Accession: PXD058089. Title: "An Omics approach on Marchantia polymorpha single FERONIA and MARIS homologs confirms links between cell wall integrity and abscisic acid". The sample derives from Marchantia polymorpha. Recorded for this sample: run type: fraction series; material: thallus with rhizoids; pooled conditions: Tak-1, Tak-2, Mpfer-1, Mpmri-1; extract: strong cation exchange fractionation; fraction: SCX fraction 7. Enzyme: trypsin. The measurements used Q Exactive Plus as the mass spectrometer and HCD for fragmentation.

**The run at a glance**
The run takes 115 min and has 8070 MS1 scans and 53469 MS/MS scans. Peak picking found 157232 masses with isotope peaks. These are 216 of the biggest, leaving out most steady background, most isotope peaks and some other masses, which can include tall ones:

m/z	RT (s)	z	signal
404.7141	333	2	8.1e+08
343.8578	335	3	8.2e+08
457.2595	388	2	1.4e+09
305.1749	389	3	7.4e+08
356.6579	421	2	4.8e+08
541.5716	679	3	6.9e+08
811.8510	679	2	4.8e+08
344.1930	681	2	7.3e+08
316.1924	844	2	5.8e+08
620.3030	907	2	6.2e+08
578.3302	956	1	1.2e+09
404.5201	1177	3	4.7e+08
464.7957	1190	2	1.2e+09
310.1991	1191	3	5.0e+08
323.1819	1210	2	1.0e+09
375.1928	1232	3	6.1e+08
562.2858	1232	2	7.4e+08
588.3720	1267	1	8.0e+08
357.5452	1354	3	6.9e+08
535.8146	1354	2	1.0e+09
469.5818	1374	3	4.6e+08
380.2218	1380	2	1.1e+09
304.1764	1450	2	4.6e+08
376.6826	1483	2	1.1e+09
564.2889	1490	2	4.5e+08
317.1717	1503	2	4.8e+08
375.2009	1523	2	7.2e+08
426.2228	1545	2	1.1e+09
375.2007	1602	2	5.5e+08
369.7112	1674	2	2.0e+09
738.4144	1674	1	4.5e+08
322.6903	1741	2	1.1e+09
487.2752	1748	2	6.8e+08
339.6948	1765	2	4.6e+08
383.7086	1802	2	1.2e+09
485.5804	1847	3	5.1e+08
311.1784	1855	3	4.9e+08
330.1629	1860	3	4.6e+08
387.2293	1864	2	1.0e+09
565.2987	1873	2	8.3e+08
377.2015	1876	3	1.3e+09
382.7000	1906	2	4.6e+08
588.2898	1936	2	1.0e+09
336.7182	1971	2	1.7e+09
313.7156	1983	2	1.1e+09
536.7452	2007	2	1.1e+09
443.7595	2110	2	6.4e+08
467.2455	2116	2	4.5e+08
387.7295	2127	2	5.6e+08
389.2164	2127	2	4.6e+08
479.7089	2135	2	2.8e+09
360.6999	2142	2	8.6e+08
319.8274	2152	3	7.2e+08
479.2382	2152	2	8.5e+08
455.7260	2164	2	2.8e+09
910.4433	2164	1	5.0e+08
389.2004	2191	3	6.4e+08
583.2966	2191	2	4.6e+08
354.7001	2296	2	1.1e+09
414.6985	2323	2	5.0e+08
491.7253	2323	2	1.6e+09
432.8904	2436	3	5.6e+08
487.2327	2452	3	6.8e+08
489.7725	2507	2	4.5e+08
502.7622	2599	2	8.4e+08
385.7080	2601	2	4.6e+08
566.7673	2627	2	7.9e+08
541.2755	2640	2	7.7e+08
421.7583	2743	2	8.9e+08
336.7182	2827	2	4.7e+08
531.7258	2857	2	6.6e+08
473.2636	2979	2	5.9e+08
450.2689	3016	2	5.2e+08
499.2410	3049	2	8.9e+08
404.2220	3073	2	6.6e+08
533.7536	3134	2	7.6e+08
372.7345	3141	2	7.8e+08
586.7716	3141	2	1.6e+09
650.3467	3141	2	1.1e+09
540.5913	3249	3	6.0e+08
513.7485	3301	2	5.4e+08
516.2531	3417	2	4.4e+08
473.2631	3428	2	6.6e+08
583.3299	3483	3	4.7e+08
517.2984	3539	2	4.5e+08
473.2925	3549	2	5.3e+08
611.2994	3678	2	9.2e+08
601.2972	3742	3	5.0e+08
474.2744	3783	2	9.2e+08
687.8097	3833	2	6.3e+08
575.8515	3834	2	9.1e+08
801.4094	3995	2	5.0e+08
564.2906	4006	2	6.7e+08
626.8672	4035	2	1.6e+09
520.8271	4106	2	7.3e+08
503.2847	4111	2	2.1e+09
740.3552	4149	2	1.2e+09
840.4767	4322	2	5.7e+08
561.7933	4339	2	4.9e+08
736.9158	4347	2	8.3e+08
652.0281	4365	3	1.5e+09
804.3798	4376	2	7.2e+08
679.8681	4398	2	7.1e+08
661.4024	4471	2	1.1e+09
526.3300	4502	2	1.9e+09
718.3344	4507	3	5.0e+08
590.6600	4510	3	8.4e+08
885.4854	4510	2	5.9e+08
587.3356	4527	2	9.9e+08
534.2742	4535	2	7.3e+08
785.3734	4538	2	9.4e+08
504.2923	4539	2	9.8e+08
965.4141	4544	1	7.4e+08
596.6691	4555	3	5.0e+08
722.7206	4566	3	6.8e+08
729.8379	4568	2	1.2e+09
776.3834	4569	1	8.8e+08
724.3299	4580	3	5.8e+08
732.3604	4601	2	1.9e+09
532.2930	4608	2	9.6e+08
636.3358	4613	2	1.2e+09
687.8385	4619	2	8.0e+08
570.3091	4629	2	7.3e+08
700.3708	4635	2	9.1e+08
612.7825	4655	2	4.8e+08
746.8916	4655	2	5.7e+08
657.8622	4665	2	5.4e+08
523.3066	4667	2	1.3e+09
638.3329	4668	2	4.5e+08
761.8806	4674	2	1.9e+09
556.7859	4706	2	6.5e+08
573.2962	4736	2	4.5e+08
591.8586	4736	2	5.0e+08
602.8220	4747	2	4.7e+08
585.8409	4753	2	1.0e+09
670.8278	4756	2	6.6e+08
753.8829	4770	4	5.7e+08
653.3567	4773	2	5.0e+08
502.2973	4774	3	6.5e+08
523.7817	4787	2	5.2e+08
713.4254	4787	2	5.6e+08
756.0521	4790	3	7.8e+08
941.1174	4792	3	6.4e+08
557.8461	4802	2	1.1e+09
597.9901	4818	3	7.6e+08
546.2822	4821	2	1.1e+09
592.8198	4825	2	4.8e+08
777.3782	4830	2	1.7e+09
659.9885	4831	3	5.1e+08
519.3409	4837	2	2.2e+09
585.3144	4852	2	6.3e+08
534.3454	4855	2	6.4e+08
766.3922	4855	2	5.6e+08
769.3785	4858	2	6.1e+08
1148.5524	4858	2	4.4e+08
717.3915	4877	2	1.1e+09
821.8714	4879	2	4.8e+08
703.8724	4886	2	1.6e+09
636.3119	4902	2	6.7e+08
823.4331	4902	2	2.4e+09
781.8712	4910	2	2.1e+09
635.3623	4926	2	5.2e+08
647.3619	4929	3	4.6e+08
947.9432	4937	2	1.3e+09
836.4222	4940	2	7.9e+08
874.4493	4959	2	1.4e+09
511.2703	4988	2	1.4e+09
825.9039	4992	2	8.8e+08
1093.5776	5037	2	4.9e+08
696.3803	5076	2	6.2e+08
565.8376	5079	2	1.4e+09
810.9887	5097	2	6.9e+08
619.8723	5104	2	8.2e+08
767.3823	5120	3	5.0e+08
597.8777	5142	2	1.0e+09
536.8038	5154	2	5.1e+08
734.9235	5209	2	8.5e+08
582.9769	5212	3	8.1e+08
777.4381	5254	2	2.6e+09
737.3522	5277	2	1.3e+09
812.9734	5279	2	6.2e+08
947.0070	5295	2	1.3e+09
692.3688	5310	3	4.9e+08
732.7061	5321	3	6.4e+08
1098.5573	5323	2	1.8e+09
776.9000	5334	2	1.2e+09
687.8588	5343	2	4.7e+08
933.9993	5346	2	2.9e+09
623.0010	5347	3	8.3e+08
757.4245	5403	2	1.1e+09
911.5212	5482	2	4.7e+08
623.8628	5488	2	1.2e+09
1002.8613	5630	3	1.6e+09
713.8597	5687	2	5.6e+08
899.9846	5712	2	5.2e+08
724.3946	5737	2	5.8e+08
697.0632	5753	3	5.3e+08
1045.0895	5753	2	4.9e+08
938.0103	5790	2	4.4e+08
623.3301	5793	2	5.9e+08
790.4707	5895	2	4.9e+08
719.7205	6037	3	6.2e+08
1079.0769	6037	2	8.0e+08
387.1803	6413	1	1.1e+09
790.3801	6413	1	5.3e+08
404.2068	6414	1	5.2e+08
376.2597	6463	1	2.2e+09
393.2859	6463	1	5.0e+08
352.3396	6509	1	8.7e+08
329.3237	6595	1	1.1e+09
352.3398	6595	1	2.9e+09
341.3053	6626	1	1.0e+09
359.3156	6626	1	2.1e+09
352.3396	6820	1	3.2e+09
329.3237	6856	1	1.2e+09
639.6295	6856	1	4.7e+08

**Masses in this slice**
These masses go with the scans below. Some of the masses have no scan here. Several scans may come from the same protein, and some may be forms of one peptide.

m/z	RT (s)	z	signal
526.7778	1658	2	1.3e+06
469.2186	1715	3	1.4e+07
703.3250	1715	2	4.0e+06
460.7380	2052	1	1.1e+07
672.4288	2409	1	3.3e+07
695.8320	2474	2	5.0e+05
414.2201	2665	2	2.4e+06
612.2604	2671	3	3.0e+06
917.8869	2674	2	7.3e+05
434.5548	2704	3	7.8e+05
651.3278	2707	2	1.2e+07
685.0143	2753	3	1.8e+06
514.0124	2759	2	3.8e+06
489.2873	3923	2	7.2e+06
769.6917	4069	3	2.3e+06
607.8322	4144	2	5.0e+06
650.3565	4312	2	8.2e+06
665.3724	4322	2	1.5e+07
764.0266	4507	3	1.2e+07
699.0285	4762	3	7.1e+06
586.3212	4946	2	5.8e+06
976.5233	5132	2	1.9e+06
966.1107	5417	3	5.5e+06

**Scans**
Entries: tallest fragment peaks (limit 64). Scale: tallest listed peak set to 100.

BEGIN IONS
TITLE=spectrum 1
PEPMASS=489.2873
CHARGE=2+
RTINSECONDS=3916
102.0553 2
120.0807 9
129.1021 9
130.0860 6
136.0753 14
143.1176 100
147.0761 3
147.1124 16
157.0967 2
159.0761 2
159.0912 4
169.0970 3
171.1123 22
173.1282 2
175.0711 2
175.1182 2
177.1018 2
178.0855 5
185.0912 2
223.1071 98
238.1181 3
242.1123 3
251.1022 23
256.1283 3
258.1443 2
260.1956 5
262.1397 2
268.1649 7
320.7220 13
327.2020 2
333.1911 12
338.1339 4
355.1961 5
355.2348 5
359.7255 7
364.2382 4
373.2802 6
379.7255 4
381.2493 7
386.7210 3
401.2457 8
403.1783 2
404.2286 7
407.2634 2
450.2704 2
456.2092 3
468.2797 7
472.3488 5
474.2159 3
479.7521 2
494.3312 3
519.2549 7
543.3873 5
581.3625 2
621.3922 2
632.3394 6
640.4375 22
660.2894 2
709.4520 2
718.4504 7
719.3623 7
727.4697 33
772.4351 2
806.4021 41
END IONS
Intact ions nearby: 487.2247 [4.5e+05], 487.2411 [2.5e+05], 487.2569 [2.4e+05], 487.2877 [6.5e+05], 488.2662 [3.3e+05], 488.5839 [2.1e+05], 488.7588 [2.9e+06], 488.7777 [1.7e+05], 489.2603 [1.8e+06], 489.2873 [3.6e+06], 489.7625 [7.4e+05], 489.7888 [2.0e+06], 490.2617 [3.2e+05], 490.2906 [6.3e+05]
Potential peptides:
1) SYSPAVLLK, probability 0.99
From: Glycosyltransferase (AXG93_4343s1480, A0A176VUA5)
Fragment matches: 147.1124 [y1]; 260.1956 [y2]; 373.2802 [y3]; 472.3488 [y4]; 543.3873 [y5]; 640.4375 [y6]; 320.7220 [y6++]; 727.4697 [y7]; 364.2382 [y7++]; 251.1022 [b2]; 338.1339 [b3]; 129.1021 [y1-H2O]; 130.0860 [y1-NH3]; 709.4520 [y7-H2O]; 355.2348 [y7-H2O++]; 223.1071 [a2]; 157.0967 [int. SP-CO]; 169.0970 [int. PA]; 185.0912 [int. SP]; 238.1181 [int. SPA-H2O]; 256.1283 [int. SPA]; 268.1649 [int. PAV]; 355.1961 [int. SPAV]; 381.2493 [int. PAVL]; 494.3312 [int. PAVLL]; 136.0753 [imm. Y]
Further peaks fit a co-eluting peptide: GISSLDAWK [z=2] - 171.1123 [b2]; 258.1443 [b3]; 333.1911 [y2]; 404.2286 [y3]; 519.2549 [y4]; 632.3394 [y5]; 806.4021 [y7]

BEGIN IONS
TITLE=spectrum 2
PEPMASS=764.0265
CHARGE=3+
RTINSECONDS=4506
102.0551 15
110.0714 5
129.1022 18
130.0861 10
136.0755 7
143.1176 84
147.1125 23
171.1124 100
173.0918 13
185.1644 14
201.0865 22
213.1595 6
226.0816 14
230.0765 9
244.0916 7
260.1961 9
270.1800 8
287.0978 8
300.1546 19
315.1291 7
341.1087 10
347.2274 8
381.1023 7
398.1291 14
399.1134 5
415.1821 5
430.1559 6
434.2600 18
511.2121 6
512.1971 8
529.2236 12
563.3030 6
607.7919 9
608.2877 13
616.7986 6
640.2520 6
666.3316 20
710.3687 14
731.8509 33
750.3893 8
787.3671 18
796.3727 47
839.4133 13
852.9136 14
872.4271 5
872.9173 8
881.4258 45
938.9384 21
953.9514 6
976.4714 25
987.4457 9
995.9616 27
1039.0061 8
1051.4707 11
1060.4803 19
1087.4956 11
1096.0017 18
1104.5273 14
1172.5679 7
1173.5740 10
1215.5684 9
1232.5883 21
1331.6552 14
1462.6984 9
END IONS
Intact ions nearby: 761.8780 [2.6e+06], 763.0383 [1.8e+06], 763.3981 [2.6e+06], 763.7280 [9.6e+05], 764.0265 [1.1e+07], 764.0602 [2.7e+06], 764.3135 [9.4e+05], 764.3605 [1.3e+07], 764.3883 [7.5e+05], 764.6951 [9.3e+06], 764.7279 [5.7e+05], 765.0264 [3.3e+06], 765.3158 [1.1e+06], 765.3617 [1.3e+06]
Potential peptides:
1) VAENDGLEMVQQHEFESSIK, probability 0.99
From: Glycosyltransferase (AXG93_4343s1480, A0A176VUA5)
Fragment matches: 147.1125 [y1]; 260.1961 [y2]; 347.2274 [y3]; 434.2600 [y4]; 563.3030 [y5]; 710.3687 [y6]; 839.4133 [y7]; 976.4714 [y8]; 1104.5273 [y9]; 1232.5883 [y10]; 616.7986 [y10++]; 1331.6552 [y11]; 666.3316 [y11++]; 1462.6984 [y12]; 731.8509 [y12++]; 796.3727 [y13++]; 852.9136 [y14++]; 881.4258 [y15++]; 938.9384 [y16++]; 995.9616 [y17++]; 1060.4803 [y18++]; 1096.0017 [y19++]; 171.1124 [b2]; 300.1546 [b3]; 529.2236 [b5]; 129.1022 [y1-H2O]; 130.0861 [y1-NH3]; 1087.4956 [y9-NH3]; 1215.5684 [y10-NH3]; 607.7919 [y10-H2O++]; 608.2877 [y10-NH3++]; 787.3671 [y13-H2O++]; 872.4271 [y15-H2O++]; 872.9173 [y15-NH3++]; 987.4457 [y17-NH3++]; 1051.4707 [y18-H2O++]; 511.2121 [b5-H2O]; 512.1971 [b5-NH3]; 143.1176 [a2]; 173.0918 [int. AE-CO]; 201.0865 [int. AE]; 226.0816 [int. EN-H2O]; 230.0765 [int. ND]; 244.0916 [int. EN]; 287.0978 [int. NDG]; 315.1291 [int. AEN]; 415.1821 [int. DGLE]; 430.1559 [int. AEND]; 102.0551 [imm. E]; 110.0714 [imm. H]

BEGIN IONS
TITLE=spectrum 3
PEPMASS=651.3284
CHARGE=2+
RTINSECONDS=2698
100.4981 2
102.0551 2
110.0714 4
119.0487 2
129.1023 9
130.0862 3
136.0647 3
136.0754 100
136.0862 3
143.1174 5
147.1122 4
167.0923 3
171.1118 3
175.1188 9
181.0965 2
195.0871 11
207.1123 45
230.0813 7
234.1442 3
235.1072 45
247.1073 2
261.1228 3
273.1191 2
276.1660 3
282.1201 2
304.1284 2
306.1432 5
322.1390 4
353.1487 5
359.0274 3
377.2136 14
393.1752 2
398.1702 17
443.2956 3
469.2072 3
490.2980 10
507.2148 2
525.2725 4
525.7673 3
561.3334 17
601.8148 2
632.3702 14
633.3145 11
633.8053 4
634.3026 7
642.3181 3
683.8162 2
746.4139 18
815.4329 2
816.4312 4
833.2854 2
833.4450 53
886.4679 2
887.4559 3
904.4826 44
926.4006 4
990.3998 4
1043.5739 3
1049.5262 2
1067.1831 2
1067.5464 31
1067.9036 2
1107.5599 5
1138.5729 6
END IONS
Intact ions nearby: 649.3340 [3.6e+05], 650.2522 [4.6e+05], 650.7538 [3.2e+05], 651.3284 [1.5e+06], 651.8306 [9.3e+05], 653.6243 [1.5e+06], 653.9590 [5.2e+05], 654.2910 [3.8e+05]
Potential peptides:
1) YAYASNAAITTR, probability 0.99
From: Glycosyltransferase (AXG93_4343s1480, A0A176VUA5)
Fragment matches: 175.1188 [y1]; 276.1660 [y2]; 377.2136 [y3]; 490.2980 [y4]; 561.3334 [y5]; 632.3702 [y6]; 746.4139 [y7]; 833.4450 [y8]; 904.4826 [y9]; 1067.5464 [y10]; 1138.5729 [y11]; 235.1072 [b2]; 398.1702 [b3]; 469.2072 [b4]; 815.4329 [y8-H2O]; 886.4679 [y9-H2O]; 887.4559 [y9-NH3]; 1049.5262 [y10-H2O]; 525.2725 [y10-H2O++]; 525.7673 [y10-NH3++]; 207.1123 [a2]; 642.3181 [precursor-H2O++]; 273.1191 [int. ASN]; 304.1284 [int. YAS-H2O]; 306.1432 [int. AYA]; 322.1390 [int. YAS]; 393.1752 [int. AYAS]; 136.0754 [imm. Y]

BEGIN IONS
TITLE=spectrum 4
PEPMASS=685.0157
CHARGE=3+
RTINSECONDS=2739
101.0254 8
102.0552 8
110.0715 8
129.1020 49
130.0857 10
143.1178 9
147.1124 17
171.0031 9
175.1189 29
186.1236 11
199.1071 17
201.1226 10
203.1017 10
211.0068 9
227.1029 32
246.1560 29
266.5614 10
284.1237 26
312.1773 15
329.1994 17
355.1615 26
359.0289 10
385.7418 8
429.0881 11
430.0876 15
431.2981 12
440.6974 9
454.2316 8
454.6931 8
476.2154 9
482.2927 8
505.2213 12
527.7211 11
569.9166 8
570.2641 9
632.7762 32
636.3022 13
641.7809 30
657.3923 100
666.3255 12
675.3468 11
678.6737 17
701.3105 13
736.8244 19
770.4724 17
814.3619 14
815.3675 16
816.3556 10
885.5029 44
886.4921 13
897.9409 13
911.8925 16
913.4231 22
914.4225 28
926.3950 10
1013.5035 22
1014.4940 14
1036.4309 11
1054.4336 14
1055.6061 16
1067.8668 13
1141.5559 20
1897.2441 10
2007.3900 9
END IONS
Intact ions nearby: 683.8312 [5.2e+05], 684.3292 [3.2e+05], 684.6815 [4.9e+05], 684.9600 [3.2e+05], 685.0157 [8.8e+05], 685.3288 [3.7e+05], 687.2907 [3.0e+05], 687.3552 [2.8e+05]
Potential peptides:
1) EKEEHSDAAGLDLPEVGKK isolated at M+1, probability 0.99
From: DUF676 domain-containing protein (AXG93_2036s1030, A0A176VXQ8)
Fragment matches: 147.1124 [y1]; 431.2981 [y4]; 657.3923 [y6]; 329.1994 [y6++]; 770.4724 [y7]; 385.7418 [y7++]; 885.5029 [y8]; 1055.6061 [y10]; 897.9409 [y17++]; 926.3950 [b8]; 1054.4336 [b10]; 527.7211 [b10++]; 641.7809 [b12++]; 129.1020 [y1-H2O]; 130.0857 [y1-NH3]; 454.6931 [b8-H2O++]; 1036.4309 [b10-H2O]; 632.7762 [b12-H2O++]; 102.0552 [a1]; 678.6737 [precursor-H2O+++]; 110.0715 [imm. H]

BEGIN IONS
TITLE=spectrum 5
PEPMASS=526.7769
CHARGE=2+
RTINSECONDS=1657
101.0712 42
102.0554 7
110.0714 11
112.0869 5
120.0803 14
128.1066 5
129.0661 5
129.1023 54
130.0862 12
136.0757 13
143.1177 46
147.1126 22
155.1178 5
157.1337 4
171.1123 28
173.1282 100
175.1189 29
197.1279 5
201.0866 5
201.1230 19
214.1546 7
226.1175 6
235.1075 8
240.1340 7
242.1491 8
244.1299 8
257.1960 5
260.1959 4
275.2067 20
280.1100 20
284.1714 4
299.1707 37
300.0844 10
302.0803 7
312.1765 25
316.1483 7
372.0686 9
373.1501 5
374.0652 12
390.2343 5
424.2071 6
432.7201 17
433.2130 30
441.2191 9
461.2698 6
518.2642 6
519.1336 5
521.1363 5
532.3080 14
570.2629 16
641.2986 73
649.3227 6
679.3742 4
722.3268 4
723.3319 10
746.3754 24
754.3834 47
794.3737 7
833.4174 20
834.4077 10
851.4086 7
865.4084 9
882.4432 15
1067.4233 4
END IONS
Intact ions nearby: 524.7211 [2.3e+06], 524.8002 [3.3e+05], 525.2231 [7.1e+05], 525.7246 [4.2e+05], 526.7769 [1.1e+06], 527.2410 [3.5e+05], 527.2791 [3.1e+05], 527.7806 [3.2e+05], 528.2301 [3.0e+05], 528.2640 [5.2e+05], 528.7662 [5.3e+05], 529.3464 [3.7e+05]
Potential peptides:
1) GLQIAEEHR, probability 0.99
From: Glycosyltransferase (Mp_6g15870, A0AAF6BSI2)
Fragment matches: 175.1189 [y1]; 312.1765 [y2]; 441.2191 [y3]; 570.2629 [y4]; 641.2986 [y5]; 754.3834 [y6]; 882.4432 [y7]; 171.1123 [b2]; 299.1707 [b3]; 865.4084 [y7-NH3]; 432.7201 [y7-H2O++]; 433.2130 [y7-NH3++]; 143.1177 [a2]; 518.2642 [precursor-NH3++]; 101.0712 [imm. Q]; 102.0554 [imm. E]; 110.0714 [imm. H]; 112.0869 [imm. R-NH3]

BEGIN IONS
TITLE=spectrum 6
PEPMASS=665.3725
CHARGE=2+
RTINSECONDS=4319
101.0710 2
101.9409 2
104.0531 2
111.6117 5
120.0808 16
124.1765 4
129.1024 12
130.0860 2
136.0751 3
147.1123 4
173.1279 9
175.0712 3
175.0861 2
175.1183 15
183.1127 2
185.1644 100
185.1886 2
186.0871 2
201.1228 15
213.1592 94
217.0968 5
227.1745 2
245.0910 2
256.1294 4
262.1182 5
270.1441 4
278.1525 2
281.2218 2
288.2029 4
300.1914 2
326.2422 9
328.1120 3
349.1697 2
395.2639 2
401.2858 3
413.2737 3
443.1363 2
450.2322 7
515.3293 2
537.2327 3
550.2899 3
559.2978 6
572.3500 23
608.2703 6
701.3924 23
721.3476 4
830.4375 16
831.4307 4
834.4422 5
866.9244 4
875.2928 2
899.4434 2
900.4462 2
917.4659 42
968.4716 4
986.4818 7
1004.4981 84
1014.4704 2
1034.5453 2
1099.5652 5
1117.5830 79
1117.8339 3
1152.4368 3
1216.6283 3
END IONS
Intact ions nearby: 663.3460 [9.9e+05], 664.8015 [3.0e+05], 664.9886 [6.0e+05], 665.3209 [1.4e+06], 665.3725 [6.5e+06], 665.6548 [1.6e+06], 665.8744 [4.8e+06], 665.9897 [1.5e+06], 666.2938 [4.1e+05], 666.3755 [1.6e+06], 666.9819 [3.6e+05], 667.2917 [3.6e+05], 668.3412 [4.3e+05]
Potential peptides:
1) LVLSSEEGNLIR, probability 0.99
From: Glycosyltransferase (Mp_6g15870, A0AAF6BSI2)
Fragment matches: 175.1183 [y1]; 288.2029 [y2]; 401.2858 [y3]; 515.3293 [y4]; 572.3500 [y5]; 701.3924 [y6]; 830.4375 [y7]; 917.4659 [y8]; 1004.4981 [y9]; 1117.5830 [y10]; 559.2978 [y10++]; 213.1592 [b2]; 326.2422 [b3]; 413.2737 [b4]; 900.4462 [y8-NH3]; 450.2322 [y8-H2O++]; 986.4818 [y9-H2O]; 1099.5652 [y10-H2O]; 550.2899 [y10-H2O++]; 395.2639 [b4-H2O]; 185.1644 [a2]; 173.1279 [int. LS-CO]; 175.0712 [int. SS]; 183.1127 [int. LS-H2O]; 201.1228 [int. LS]; 227.1745 [int. LI]; 300.1914 [int. VLS]

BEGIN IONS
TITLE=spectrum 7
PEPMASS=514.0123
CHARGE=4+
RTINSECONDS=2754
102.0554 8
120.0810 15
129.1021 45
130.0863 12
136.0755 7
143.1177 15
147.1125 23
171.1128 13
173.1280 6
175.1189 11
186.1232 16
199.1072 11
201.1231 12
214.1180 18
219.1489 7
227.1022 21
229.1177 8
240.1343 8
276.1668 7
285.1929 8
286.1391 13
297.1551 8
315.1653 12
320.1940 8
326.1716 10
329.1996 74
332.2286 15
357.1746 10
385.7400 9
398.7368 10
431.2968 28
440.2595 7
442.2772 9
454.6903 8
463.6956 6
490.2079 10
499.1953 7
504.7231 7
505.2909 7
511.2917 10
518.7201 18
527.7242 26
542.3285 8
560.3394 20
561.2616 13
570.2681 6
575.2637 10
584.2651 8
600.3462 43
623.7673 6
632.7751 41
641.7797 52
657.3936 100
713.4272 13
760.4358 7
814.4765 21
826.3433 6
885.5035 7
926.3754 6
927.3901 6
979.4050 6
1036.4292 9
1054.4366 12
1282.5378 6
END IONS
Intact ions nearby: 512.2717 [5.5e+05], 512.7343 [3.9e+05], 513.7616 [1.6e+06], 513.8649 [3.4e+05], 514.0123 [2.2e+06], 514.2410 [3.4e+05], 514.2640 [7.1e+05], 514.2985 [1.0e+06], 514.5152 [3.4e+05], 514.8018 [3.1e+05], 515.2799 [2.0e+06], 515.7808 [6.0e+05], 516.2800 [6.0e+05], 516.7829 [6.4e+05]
Potential peptides:
1) EKEEHSDAAGLDLPEVGKK isolated at M+1, probability 0.99
From: DUF676 domain-containing protein (AXG93_2036s1030, A0A176VXQ8)
Fragment matches: 147.1125 [y1]; 332.2286 [y3]; 431.2968 [y4]; 560.3394 [y5]; 657.3936 [y6]; 329.1996 [y6++]; 385.7400 [y7++]; 885.5035 [y8]; 926.3754 [b8]; 463.6956 [b8++]; 1054.4366 [b10]; 527.7242 [b10++]; 584.2651 [b11++]; 641.7797 [b12++]; 129.1021 [y1-H2O]; 130.0863 [y1-NH3]; 542.3285 [y5-H2O]; 320.1940 [y6-H2O++]; 240.1343 [b2-H2O]; 454.6903 [b8-H2O++]; 979.4050 [b9-H2O]; 490.2079 [b9-H2O++]; 1036.4292 [b10-H2O]; 518.7201 [b10-H2O++]; 575.2637 [b11-H2O++]; 632.7751 [b12-H2O++]; 102.0554 [a1]; 143.1177 [int. GL-CO]; 171.1128 [int. GL]; 186.1232 [int. GK]; 199.1072 [int. PE-CO]; 201.1231 [int. LD-CO]; 227.1022 [int. PE]; 229.1177 [int. LD]; 285.1929 [int. VGK]; 286.1391 [int. GLD]; 326.1716 [int. DLP]; 357.1746 [int. AGLD]

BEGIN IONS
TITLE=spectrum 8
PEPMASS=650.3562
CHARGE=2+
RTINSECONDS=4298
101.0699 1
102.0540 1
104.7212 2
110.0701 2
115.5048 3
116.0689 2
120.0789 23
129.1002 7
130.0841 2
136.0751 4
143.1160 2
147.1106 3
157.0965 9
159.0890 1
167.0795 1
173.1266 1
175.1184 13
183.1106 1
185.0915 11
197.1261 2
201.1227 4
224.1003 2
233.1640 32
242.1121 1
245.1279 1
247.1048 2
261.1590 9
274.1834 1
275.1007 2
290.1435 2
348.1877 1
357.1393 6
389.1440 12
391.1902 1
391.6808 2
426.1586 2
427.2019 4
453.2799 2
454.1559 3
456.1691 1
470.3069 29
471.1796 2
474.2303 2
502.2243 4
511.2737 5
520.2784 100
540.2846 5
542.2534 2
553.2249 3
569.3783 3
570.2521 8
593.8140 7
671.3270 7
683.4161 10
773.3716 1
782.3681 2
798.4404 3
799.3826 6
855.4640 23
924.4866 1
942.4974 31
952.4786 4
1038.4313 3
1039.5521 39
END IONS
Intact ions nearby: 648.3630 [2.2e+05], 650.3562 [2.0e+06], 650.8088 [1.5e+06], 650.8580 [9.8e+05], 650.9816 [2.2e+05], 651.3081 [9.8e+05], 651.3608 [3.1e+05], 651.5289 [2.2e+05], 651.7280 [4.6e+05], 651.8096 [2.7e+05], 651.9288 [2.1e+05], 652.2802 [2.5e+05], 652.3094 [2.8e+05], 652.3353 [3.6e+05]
Potential peptides:
1) LFPSGDNVPVVR, probability 0.99
From: DUF676 domain-containing protein (AXG93_2036s1030, A0A176VXQ8)
Fragment matches: 175.1184 [y1]; 274.1834 [y2]; 470.3069 [y4]; 569.3783 [y5]; 683.4161 [y6]; 798.4404 [y7]; 855.4640 [y8]; 942.4974 [y9]; 1039.5521 [y10]; 520.2784 [y10++]; 593.8140 [y11++]; 261.1590 [b2]; 453.2799 [y4-NH3]; 924.4866 [y9-H2O]; 511.2737 [y10-H2O++]; 233.1640 [a2]; 157.0965 [int. PS-CO]; 167.0795 [int. PS-H2O]; 185.0915 [int. PS]; 197.1261 [int. VP]; 224.1003 [int. PSG-H2O]; 242.1121 [int. PSG]; 245.1279 [int. FP]; 357.1393 [int. PSGD]; 471.1796 [int. PSGDN]; 570.2521 [int. PSGDNV]; 120.0789 [imm. F]

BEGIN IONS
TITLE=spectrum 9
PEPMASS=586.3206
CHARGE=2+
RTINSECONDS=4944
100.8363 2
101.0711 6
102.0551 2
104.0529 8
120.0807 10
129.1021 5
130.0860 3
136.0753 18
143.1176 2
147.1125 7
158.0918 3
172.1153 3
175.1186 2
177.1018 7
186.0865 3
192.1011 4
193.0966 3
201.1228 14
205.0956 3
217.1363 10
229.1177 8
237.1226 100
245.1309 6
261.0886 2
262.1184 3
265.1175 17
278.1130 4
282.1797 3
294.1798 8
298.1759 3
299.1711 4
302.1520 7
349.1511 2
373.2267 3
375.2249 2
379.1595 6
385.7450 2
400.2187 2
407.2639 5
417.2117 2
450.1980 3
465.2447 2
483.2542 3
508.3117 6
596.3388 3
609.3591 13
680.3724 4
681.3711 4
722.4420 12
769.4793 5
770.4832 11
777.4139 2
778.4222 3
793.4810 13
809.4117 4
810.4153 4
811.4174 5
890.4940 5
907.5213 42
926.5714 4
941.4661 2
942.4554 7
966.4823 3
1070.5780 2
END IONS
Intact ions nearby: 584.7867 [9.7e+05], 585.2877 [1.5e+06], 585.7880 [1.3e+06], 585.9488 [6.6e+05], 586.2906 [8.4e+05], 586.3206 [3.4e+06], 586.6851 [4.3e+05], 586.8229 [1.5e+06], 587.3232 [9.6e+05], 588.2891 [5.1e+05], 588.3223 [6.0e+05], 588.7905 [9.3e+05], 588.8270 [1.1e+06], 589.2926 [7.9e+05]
Potential peptides:
1) TYNALTTLFK, probability 0.99
From: DUF676 domain-containing protein (AXG93_2036s1030, A0A176VXQ8)
Fragment matches: 147.1125 [y1]; 294.1798 [y2]; 407.2639 [y3]; 508.3117 [y4]; 609.3591 [y5]; 722.4420 [y6]; 793.4810 [y7]; 907.5213 [y8]; 1070.5780 [y9]; 265.1175 [b2]; 379.1595 [b3]; 450.1980 [b4]; 129.1021 [y1-H2O]; 130.0860 [y1-NH3]; 890.4940 [y8-NH3]; 237.1226 [a2]; 158.0918 [int. NA-CO]; 186.0865 [int. NA]; 278.1130 [int. YN]; 299.1711 [int. NAL]; 349.1511 [int. YNA]; 400.2187 [int. NALT]; 120.0807 [imm. F]; 136.0753 [imm. Y]

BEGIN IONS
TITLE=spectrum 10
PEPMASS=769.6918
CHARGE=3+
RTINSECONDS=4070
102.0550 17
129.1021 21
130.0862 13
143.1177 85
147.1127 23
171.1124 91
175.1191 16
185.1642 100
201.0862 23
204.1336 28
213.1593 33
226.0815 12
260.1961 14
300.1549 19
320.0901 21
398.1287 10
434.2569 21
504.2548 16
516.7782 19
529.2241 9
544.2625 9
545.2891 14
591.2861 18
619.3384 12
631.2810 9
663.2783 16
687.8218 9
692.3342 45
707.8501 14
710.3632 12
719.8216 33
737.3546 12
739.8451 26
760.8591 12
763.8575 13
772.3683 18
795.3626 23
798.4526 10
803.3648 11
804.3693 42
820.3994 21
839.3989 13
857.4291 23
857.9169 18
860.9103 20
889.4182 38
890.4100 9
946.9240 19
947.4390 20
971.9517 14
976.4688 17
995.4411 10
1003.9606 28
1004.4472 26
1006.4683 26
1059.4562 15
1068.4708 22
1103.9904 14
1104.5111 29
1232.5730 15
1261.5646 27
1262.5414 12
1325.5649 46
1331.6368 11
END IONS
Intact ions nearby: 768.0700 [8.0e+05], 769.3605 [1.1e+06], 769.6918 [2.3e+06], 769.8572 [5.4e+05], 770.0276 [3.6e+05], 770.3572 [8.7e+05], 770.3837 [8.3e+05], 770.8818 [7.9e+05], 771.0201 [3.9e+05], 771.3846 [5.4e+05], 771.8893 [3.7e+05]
Potential peptides:
1) VAENDGLEM[Oxidation]VQQHEFESSIK isolated at M+1, probability 0.99
From: Glycosyltransferase (AXG93_4343s1480, A0A176VUA5)
Fragment matches: 147.1127 [y1]; 260.1961 [y2]; 434.2569 [y4]; 710.3632 [y6]; 839.3989 [y7]; 976.4688 [y8]; 1104.5111 [y9]; 1232.5730 [y10]; 1331.6368 [y11]; 739.8451 [y12++]; 804.3693 [y13++]; 860.9103 [y14++]; 889.4182 [y15++]; 946.9240 [y16++]; 1003.9606 [y17++]; 1068.4708 [y18++]; 1103.9904 [y19++]; 171.1124 [b2]; 300.1549 [b3]; 529.2241 [b5]; 129.1021 [y1-H2O]; 130.0862 [y1-NH3]; 545.2891 [y5-H2O]; 544.2625 [y9-NH3++]; 707.8501 [y12-CH4SO++]; 772.3683 [y13-CH4SO++]; 795.3626 [y13-H2O++]; 971.9517 [y17-CH4SO++]; 995.4411 [y17-NH3++]; 1059.4562 [y18-H2O++]; 143.1177 [a2]; 201.0862 [int. AE]; 102.0550 [imm. E]

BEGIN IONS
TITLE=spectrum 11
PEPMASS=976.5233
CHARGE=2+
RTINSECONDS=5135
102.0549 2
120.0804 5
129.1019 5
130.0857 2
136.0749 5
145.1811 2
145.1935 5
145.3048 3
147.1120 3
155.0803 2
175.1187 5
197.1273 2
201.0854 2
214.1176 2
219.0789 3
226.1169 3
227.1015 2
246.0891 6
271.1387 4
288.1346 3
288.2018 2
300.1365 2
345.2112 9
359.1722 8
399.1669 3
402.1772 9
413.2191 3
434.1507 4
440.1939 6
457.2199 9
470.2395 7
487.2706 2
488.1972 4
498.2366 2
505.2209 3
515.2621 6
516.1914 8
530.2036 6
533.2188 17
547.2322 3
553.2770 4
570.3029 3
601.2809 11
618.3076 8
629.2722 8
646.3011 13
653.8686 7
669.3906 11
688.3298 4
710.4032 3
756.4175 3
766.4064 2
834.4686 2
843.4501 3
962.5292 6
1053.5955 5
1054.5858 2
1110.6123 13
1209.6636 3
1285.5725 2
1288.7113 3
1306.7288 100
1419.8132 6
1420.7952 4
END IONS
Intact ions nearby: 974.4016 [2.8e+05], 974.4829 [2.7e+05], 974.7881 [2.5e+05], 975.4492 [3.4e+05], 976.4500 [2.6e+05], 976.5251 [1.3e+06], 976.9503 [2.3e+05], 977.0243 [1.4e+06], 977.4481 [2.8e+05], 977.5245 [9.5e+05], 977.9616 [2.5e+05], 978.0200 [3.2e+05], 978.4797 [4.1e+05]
Potential peptides:
1) MGVNMIPVGPLSSPVQPTK, probability 0.99
From: Glycosyltransferase (Mp_6g15870, A0AAF6BSI2)
Fragment matches: 147.1120 [y1]; 345.2112 [y3]; 669.3906 [y6]; 756.4175 [y7]; 843.4501 [y8]; 1053.5955 [y10]; 1110.6123 [y11]; 1209.6636 [y12]; 1306.7288 [y13]; 653.8686 [y13++]; 1419.8132 [y14]; 710.4032 [y14++]; 288.1346 [b3]; 402.1772 [b4]; 533.2188 [b5]; 646.3011 [b6]; 129.1019 [y1-H2O]; 130.0857 [y1-NH3]; 1288.7113 [y13-H2O]; 516.1914 [b5-NH3]; 629.2722 [b6-NH3]; 505.2209 [a5]; 618.3076 [a6]; 155.0803 [int. GP]; 197.1273 [int. PV]; 214.1176 [int. VN]; 226.1169 [int. QP]; 246.0891 [int. NM]; 271.1387 [int. GVN]; 359.1722 [int. NMI]

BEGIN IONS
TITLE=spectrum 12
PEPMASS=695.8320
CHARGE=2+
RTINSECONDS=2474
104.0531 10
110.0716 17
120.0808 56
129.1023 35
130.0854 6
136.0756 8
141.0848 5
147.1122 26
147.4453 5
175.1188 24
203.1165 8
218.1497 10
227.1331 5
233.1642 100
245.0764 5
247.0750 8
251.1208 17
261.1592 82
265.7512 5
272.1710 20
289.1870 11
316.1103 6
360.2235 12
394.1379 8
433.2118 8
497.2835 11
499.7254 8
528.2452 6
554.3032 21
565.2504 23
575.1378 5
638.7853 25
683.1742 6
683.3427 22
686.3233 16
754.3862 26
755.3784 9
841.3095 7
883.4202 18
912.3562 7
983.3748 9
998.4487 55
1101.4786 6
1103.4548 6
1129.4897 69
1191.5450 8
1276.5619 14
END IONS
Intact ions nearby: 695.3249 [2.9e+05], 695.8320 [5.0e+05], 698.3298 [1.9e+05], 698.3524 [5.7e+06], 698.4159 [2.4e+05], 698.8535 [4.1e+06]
Potential peptides:
1) IFMDEAEGHAAAK isolated at M+1, probability 0.99
From: Glycosyltransferase (AXG93_4343s1480, A0A176VUA5)
Fragment matches: 147.1122 [y1]; 218.1497 [y2]; 289.1870 [y3]; 360.2235 [y4]; 497.2835 [y5]; 554.3032 [y6]; 683.3427 [y7]; 754.3862 [y8]; 883.4202 [y9]; 998.4487 [y10]; 499.7254 [y10++]; 1129.4897 [y11]; 565.2504 [y11++]; 1276.5619 [y12]; 638.7853 [y12++]; 261.1592 [b2]; 1101.4786 [b10]; 129.1023 [y1-H2O]; 130.0854 [y1-NH3]; 433.2118 [y9-H2O++]; 233.1642 [a2]; 686.3233 [precursor-H2O++]; 245.0764 [int. DE]; 247.0750 [int. MD]; 104.0531 [imm. M]; 110.0716 [imm. H]; 120.0808 [imm. F]

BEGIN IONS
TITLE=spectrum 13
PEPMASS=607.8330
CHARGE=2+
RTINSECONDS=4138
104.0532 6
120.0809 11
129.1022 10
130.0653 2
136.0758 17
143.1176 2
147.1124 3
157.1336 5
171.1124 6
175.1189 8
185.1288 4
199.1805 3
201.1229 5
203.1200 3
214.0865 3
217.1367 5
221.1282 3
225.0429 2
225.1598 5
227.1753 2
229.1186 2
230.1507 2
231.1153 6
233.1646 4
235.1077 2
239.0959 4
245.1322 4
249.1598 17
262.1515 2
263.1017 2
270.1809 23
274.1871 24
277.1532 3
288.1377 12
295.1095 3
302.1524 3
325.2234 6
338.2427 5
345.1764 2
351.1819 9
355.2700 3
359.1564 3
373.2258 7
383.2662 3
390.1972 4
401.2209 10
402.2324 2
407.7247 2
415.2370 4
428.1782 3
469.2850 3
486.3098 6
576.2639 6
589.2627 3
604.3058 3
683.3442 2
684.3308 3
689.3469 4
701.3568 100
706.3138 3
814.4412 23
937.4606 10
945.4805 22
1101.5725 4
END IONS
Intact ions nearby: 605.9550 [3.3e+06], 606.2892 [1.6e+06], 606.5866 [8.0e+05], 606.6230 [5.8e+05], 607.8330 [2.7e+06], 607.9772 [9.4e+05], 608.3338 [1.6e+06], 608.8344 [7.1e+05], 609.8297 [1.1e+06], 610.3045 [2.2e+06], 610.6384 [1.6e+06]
Potential peptides:
1) LGVMLPSQDVR, probability 0.99
From: Glycosyltransferase (Mp_6g15870, A0AAF6BSI2)
Fragment matches: 175.1189 [y1]; 274.1871 [y2]; 604.3058 [y5]; 701.3568 [y6]; 351.1819 [y6++]; 814.4412 [y7]; 407.7247 [y7++]; 945.4805 [y8]; 1101.5725 [y10]; 171.1124 [b2]; 270.1809 [b3]; 401.2209 [b4]; 683.3442 [y6-H2O]; 684.3308 [y6-NH3]; 143.1176 [a2]; 373.2258 [a4]; 203.1200 [int. VM-CO]; 217.1367 [int. ML-CO]; 231.1153 [int. VM]; 245.1322 [int. ML]; 288.1377 [int. GVM]; 428.1782 [int. PSQD]; 104.0532 [imm. M]

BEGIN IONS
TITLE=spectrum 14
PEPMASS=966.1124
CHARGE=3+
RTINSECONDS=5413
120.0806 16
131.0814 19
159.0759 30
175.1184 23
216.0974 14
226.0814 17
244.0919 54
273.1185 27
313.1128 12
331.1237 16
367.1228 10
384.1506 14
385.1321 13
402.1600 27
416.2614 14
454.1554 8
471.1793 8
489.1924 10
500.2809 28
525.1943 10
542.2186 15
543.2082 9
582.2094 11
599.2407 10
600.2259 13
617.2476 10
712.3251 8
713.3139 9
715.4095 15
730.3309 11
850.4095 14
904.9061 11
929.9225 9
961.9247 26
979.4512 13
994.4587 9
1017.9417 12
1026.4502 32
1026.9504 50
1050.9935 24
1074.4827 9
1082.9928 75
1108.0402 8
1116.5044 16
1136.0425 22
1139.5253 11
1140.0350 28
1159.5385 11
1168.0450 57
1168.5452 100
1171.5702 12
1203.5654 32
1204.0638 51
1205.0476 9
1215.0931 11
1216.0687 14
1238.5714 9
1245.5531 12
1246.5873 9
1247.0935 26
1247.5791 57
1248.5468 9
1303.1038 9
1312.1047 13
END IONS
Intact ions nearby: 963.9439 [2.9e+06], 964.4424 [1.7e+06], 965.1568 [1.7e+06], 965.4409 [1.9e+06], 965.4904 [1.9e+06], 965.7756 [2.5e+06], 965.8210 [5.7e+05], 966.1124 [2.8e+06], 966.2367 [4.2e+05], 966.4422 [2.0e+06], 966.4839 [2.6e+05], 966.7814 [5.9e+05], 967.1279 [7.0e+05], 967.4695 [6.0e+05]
Potential peptides:
1) SANESAGILENSFSELEHESM[Oxidation]AELQR isolated at M+2, probability 0.99
From: a variant or close relative of Glycosyltransferase (Mp_6g15870, A0AAF6BSI2)
Fragment matches: 175.1184 [y1]; 416.2614 [y3]; 850.4095 [y7]; 979.4512 [y8]; 1116.5044 [y9]; 1245.5531 [y10]; 904.9061 [y15++]; 961.9247 [y16++]; 1026.4502 [y17++]; 1082.9928 [y18++]; 1139.5253 [y19++]; 1168.0450 [y20++]; 1203.5654 [y21++]; 1247.0935 [y22++]; 159.0759 [b2]; 273.1185 [b3]; 402.1600 [b4]; 489.1924 [b5]; 617.2476 [b7]; 730.3309 [b8]; 929.9225 [y16-CH4SO++]; 1017.9417 [y17-NH3++]; 1050.9935 [y18-CH4SO++]; 1074.4827 [y18-NH3++]; 1136.0425 [y20-CH4SO++]; 1159.5385 [y20-NH3++]; 1171.5702 [y21-CH4SO++]; 1238.5714 [y22-NH3++]; 1303.1038 [y23-NH3++]; 384.1506 [b4-H2O]; 385.1321 [b4-NH3]; 471.1793 [b5-H2O]; 542.2186 [b6-H2O]; 543.2082 [b6-NH3]; 599.2407 [b7-H2O]; 600.2259 [b7-NH3]; 712.3251 [b8-H2O]; 713.3139 [b8-NH3]; 131.0814 [a2]; 216.0974 [int. SAG]; 226.0814 [int. NE-H2O]; 244.0919 [int. NE]; 313.1128 [int. NES-H2O]; 331.1237 [int. NES]; 120.0806 [imm. F]; 1026.9504 [y17++ 13C]; 1140.0350 [y19++ 13C]; 1168.5452 [y20++ 13C]; 1204.0638 [y21++ 13C]

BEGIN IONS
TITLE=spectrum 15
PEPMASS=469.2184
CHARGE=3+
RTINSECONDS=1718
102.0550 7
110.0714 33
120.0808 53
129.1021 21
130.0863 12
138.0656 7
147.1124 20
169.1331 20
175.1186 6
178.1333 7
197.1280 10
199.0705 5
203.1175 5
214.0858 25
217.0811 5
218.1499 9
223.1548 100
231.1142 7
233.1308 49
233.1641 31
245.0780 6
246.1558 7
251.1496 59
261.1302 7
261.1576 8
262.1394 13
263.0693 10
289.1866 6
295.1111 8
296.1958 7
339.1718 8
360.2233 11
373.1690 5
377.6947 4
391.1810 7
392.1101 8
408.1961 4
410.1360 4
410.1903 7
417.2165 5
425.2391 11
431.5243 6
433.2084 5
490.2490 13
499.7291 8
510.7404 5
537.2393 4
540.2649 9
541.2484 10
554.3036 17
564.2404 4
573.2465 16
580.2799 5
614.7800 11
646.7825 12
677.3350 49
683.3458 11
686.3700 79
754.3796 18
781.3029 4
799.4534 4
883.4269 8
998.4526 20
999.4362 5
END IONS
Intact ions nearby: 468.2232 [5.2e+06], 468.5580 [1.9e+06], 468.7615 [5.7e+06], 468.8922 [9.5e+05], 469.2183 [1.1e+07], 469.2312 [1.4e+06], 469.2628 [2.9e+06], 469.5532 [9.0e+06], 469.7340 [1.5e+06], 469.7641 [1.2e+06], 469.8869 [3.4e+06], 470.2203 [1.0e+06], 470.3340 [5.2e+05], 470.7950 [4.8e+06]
Potential peptides:
1) IFM[Oxidation]DEAEGHAAAK, probability 0.99
From: Glycosyltransferase (AXG93_4343s1480, A0A176VUA5)
Fragment matches: 147.1124 [y1]; 218.1499 [y2]; 289.1866 [y3]; 360.2233 [y4]; 554.3036 [y6]; 683.3458 [y7]; 754.3796 [y8]; 377.6947 [y8++]; 883.4269 [y9]; 998.4526 [y10]; 499.7291 [y10++]; 573.2465 [y11++]; 646.7825 [y12++]; 431.5243 [y12+++]; 261.1576 [b2]; 408.1961 [b3]; 129.1021 [y1-H2O]; 130.0863 [y1-NH3]; 433.2084 [y9-H2O++]; 541.2484 [y11-CH4SO++]; 564.2404 [y11-H2O++]; 614.7800 [y12-CH4SO++]; 233.1641 [a2]; 392.1101 [int. M[Oxidation]DE]; 410.1360 [int. FM[Oxidation]D]; 102.0550 [imm. E]; 110.0714 [imm. H]; 120.0808 [imm. F]
Further peaks fit a co-eluting peptide: HIPVVEDK [z=2] - 251.1496 [b2]; 262.1394 [y2]; 391.1810 [y3]; 490.2490 [y4]; 686.3700 [y6]; 799.4534 [y7]

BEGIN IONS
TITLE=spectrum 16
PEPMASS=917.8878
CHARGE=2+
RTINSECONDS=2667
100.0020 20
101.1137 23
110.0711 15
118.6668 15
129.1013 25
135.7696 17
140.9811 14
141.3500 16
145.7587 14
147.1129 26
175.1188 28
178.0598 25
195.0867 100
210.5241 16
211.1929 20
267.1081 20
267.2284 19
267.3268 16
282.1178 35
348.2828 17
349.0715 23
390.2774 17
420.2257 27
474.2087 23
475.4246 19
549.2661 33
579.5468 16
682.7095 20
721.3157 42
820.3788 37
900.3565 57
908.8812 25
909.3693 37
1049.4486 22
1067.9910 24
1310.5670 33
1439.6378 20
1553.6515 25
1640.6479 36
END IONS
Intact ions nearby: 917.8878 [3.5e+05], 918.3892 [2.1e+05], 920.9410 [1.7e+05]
Potential peptides:
1) GHSNENFNDVGDEC[Carbamidomethyl]LK, probability 0.99
From: Glycosyltransferase (Mp_6g15870, A0AAF6BSI2)
Fragment matches: 147.1129 [y1]; 420.2257 [y3]; 549.2661 [y4]; 721.3157 [y6]; 820.3788 [y7]; 1049.4486 [y9]; 1310.5670 [y11]; 1553.6515 [y13]; 195.0867 [b2]; 282.1178 [b3]; 900.3565 [b8]; 129.1013 [y1-H2O]; 908.8812 [precursor-H2O++]; 909.3693 [precursor-NH3++]; 110.0711 [imm. H]

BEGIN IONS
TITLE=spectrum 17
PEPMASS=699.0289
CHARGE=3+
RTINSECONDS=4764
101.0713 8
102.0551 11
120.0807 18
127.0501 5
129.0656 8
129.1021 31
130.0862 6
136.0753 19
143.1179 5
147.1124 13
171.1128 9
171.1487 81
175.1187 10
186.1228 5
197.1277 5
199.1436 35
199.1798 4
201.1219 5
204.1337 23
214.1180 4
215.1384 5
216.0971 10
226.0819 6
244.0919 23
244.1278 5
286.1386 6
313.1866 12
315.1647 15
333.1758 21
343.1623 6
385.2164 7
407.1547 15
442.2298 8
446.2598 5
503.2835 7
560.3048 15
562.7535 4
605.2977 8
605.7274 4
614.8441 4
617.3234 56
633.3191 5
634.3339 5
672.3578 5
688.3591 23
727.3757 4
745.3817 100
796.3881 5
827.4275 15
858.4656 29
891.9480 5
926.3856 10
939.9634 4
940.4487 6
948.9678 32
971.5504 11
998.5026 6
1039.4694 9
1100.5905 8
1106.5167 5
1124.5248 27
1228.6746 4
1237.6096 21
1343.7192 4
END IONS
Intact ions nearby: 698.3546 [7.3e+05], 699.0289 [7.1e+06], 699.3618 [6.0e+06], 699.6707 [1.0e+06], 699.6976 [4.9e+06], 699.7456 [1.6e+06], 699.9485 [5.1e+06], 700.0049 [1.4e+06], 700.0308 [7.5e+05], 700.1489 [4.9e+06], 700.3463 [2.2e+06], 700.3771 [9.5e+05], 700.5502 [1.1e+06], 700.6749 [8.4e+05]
Potential peptides:
1) VVNEYFDKELLGAGGGIEGK, probability 0.99
From: Glycosyltransferase (Mp_6g15870, A0AAF6BSI2)
Fragment matches: 147.1124 [y1]; 204.1337 [y2]; 333.1758 [y3]; 446.2598 [y4]; 503.2835 [y5]; 560.3048 [y6]; 617.3234 [y7]; 688.3591 [y8]; 745.3817 [y9]; 858.4656 [y10]; 971.5504 [y11]; 1100.5905 [y12]; 614.8441 [y13++]; 1343.7192 [y14]; 672.3578 [y14++]; 827.4275 [y16++]; 891.9480 [y17++]; 948.9678 [y18++]; 998.5026 [y19++]; 199.1436 [b2]; 313.1866 [b3]; 442.2298 [b4]; 605.2977 [b5]; 1124.5248 [b9]; 1237.6096 [b10]; 129.1021 [y1-H2O]; 130.0862 [y1-NH3]; 186.1228 [y2-H2O]; 315.1647 [y3-H2O]; 727.3757 [y9-H2O]; 939.9634 [y18-H2O++]; 940.4487 [y18-NH3++]; 1106.5167 [b9-H2O]; 171.1487 [a2]; 101.0713 [int. GA-CO]; 129.0656 [int. GA]; 143.1179 [int. LG-CO]; 171.1128 [int. LG]; 214.1180 [int. VN]; 216.0971 [int. NE-CO]; 226.0819 [int. NE-H2O]; 244.0919 [int. NE]; 244.1278 [int. DK]; 343.1623 [int. VNE]; 407.1547 [int. NEY]; 102.0551 [imm. E]; 120.0807 [imm. F]; 136.0753 [imm. Y]

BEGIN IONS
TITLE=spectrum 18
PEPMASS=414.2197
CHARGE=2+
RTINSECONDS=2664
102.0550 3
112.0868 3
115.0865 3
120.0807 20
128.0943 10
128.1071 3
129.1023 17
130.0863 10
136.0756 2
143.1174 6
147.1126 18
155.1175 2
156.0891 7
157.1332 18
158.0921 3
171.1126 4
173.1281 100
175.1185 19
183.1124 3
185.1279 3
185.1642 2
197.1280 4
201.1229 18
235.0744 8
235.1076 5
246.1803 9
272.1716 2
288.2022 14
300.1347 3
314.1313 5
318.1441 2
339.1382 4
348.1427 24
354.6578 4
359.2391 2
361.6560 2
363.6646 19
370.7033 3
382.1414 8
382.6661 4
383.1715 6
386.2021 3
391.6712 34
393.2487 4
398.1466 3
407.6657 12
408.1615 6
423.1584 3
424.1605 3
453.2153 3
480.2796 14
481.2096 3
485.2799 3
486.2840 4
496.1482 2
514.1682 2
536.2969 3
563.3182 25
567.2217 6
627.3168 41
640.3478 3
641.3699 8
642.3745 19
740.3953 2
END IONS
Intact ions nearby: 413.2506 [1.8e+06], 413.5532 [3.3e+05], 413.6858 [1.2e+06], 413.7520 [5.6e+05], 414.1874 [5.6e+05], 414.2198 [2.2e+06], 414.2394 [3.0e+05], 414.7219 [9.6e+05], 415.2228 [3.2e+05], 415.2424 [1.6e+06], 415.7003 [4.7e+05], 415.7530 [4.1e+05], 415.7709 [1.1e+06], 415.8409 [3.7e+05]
Potential peptides:
1) SLM[Oxidation]SFVK, probability 0.99
From: Glycosyltransferase (Mp_6g15870, A0AAF6BSI2)
Fragment matches: 147.1126 [y1]; 246.1803 [y2]; 393.2487 [y3]; 480.2796 [y4]; 627.3168 [y5]; 740.3953 [y6]; 370.7033 [y6++]; 201.1229 [b2]; 129.1023 [y1-H2O]; 130.0863 [y1-NH3]; 563.3182 [y5-CH4SO]; 183.1124 [b2-H2O]; 173.1281 [a2]; 382.1414 [int. M[Oxidation]SF]; 481.2096 [int. M[Oxidation]SFV]; 120.0807 [imm. F]

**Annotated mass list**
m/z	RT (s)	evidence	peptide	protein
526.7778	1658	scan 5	GLQIAEEHR	Glycosyltransferase (A0AAF6BSI2)
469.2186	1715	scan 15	IFM[Oxidation]DEAEGHAAAK	Glycosyltransferase (A0A176VUA5)
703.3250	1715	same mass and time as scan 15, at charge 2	IFM[Oxidation]DEAEGHAAAK	Glycosyltransferase (A0A176VUA5)
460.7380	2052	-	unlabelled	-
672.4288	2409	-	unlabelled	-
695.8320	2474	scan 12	IFMDEAEGHAAAK isolated at M+1	Glycosyltransferase (A0A176VUA5)
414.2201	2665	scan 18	SLM[Oxidation]SFVK	Glycosyltransferase (A0AAF6BSI2)
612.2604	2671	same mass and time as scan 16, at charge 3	GHSNENFNDVGDEC[Carbamidomethyl]LK	Glycosyltransferase (A0AAF6BSI2)
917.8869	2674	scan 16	GHSNENFNDVGDEC[Carbamidomethyl]LK	Glycosyltransferase (A0AAF6BSI2)
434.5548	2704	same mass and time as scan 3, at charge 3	YAYASNAAITTR	Glycosyltransferase (A0A176VUA5)
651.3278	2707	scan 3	YAYASNAAITTR	Glycosyltransferase (A0A176VUA5)
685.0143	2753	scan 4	EKEEHSDAAGLDLPEVGKK isolated at M+1	DUF676 domain-containing protein (A0A176VXQ8)
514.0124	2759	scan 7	EKEEHSDAAGLDLPEVGKK isolated at M+1	DUF676 domain-containing protein (A0A176VXQ8)
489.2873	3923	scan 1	SYSPAVLLK	Glycosyltransferase (A0A176VUA5)
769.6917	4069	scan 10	VAENDGLEM[Oxidation]VQQHEFESSIK isolated at M+1	Glycosyltransferase (A0A176VUA5)
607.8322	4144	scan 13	LGVMLPSQDVR	Glycosyltransferase (A0AAF6BSI2)
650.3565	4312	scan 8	LFPSGDNVPVVR	DUF676 domain-containing protein (A0A176VXQ8)
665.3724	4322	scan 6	LVLSSEEGNLIR	Glycosyltransferase (A0AAF6BSI2)
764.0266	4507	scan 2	VAENDGLEMVQQHEFESSIK	Glycosyltransferase (A0A176VUA5)
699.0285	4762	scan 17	VVNEYFDKELLGAGGGIEGK	Glycosyltransferase (A0AAF6BSI2)
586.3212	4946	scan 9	TYNALTTLFK	DUF676 domain-containing protein (A0A176VXQ8)
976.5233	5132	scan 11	MGVNMIPVGPLSSPVQPTK	Glycosyltransferase (A0AAF6BSI2)
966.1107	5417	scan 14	SANESAGILENSFSELEHESM[Oxidation]AELQR isolated at M+2	a variant or close relative of Glycosyltransferase (A0AAF6BSI2)

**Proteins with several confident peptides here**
- Scans 1, 2, 3, 10, 12 and 15: 4 peptides of Glycosyltransferase (AXG93_4343s1480, A0A176VUA5). These scans cover residues 61-69, 160-171 and 439-471 of its 508 residues.
- Scans 4, 7, 8 and 9: 3 peptides of DUF676 domain-containing protein (AXG93_2036s1030, A0A176VXQ8). These scans cover residues 192-213 and 305-323 of its 375 residues.
- Scans 5, 6, 11, 13, 14, 16, 17 and 18: 8 peptides of Glycosyltransferase (Mp_6g15870, A0AAF6BSI2) or of its close relatives.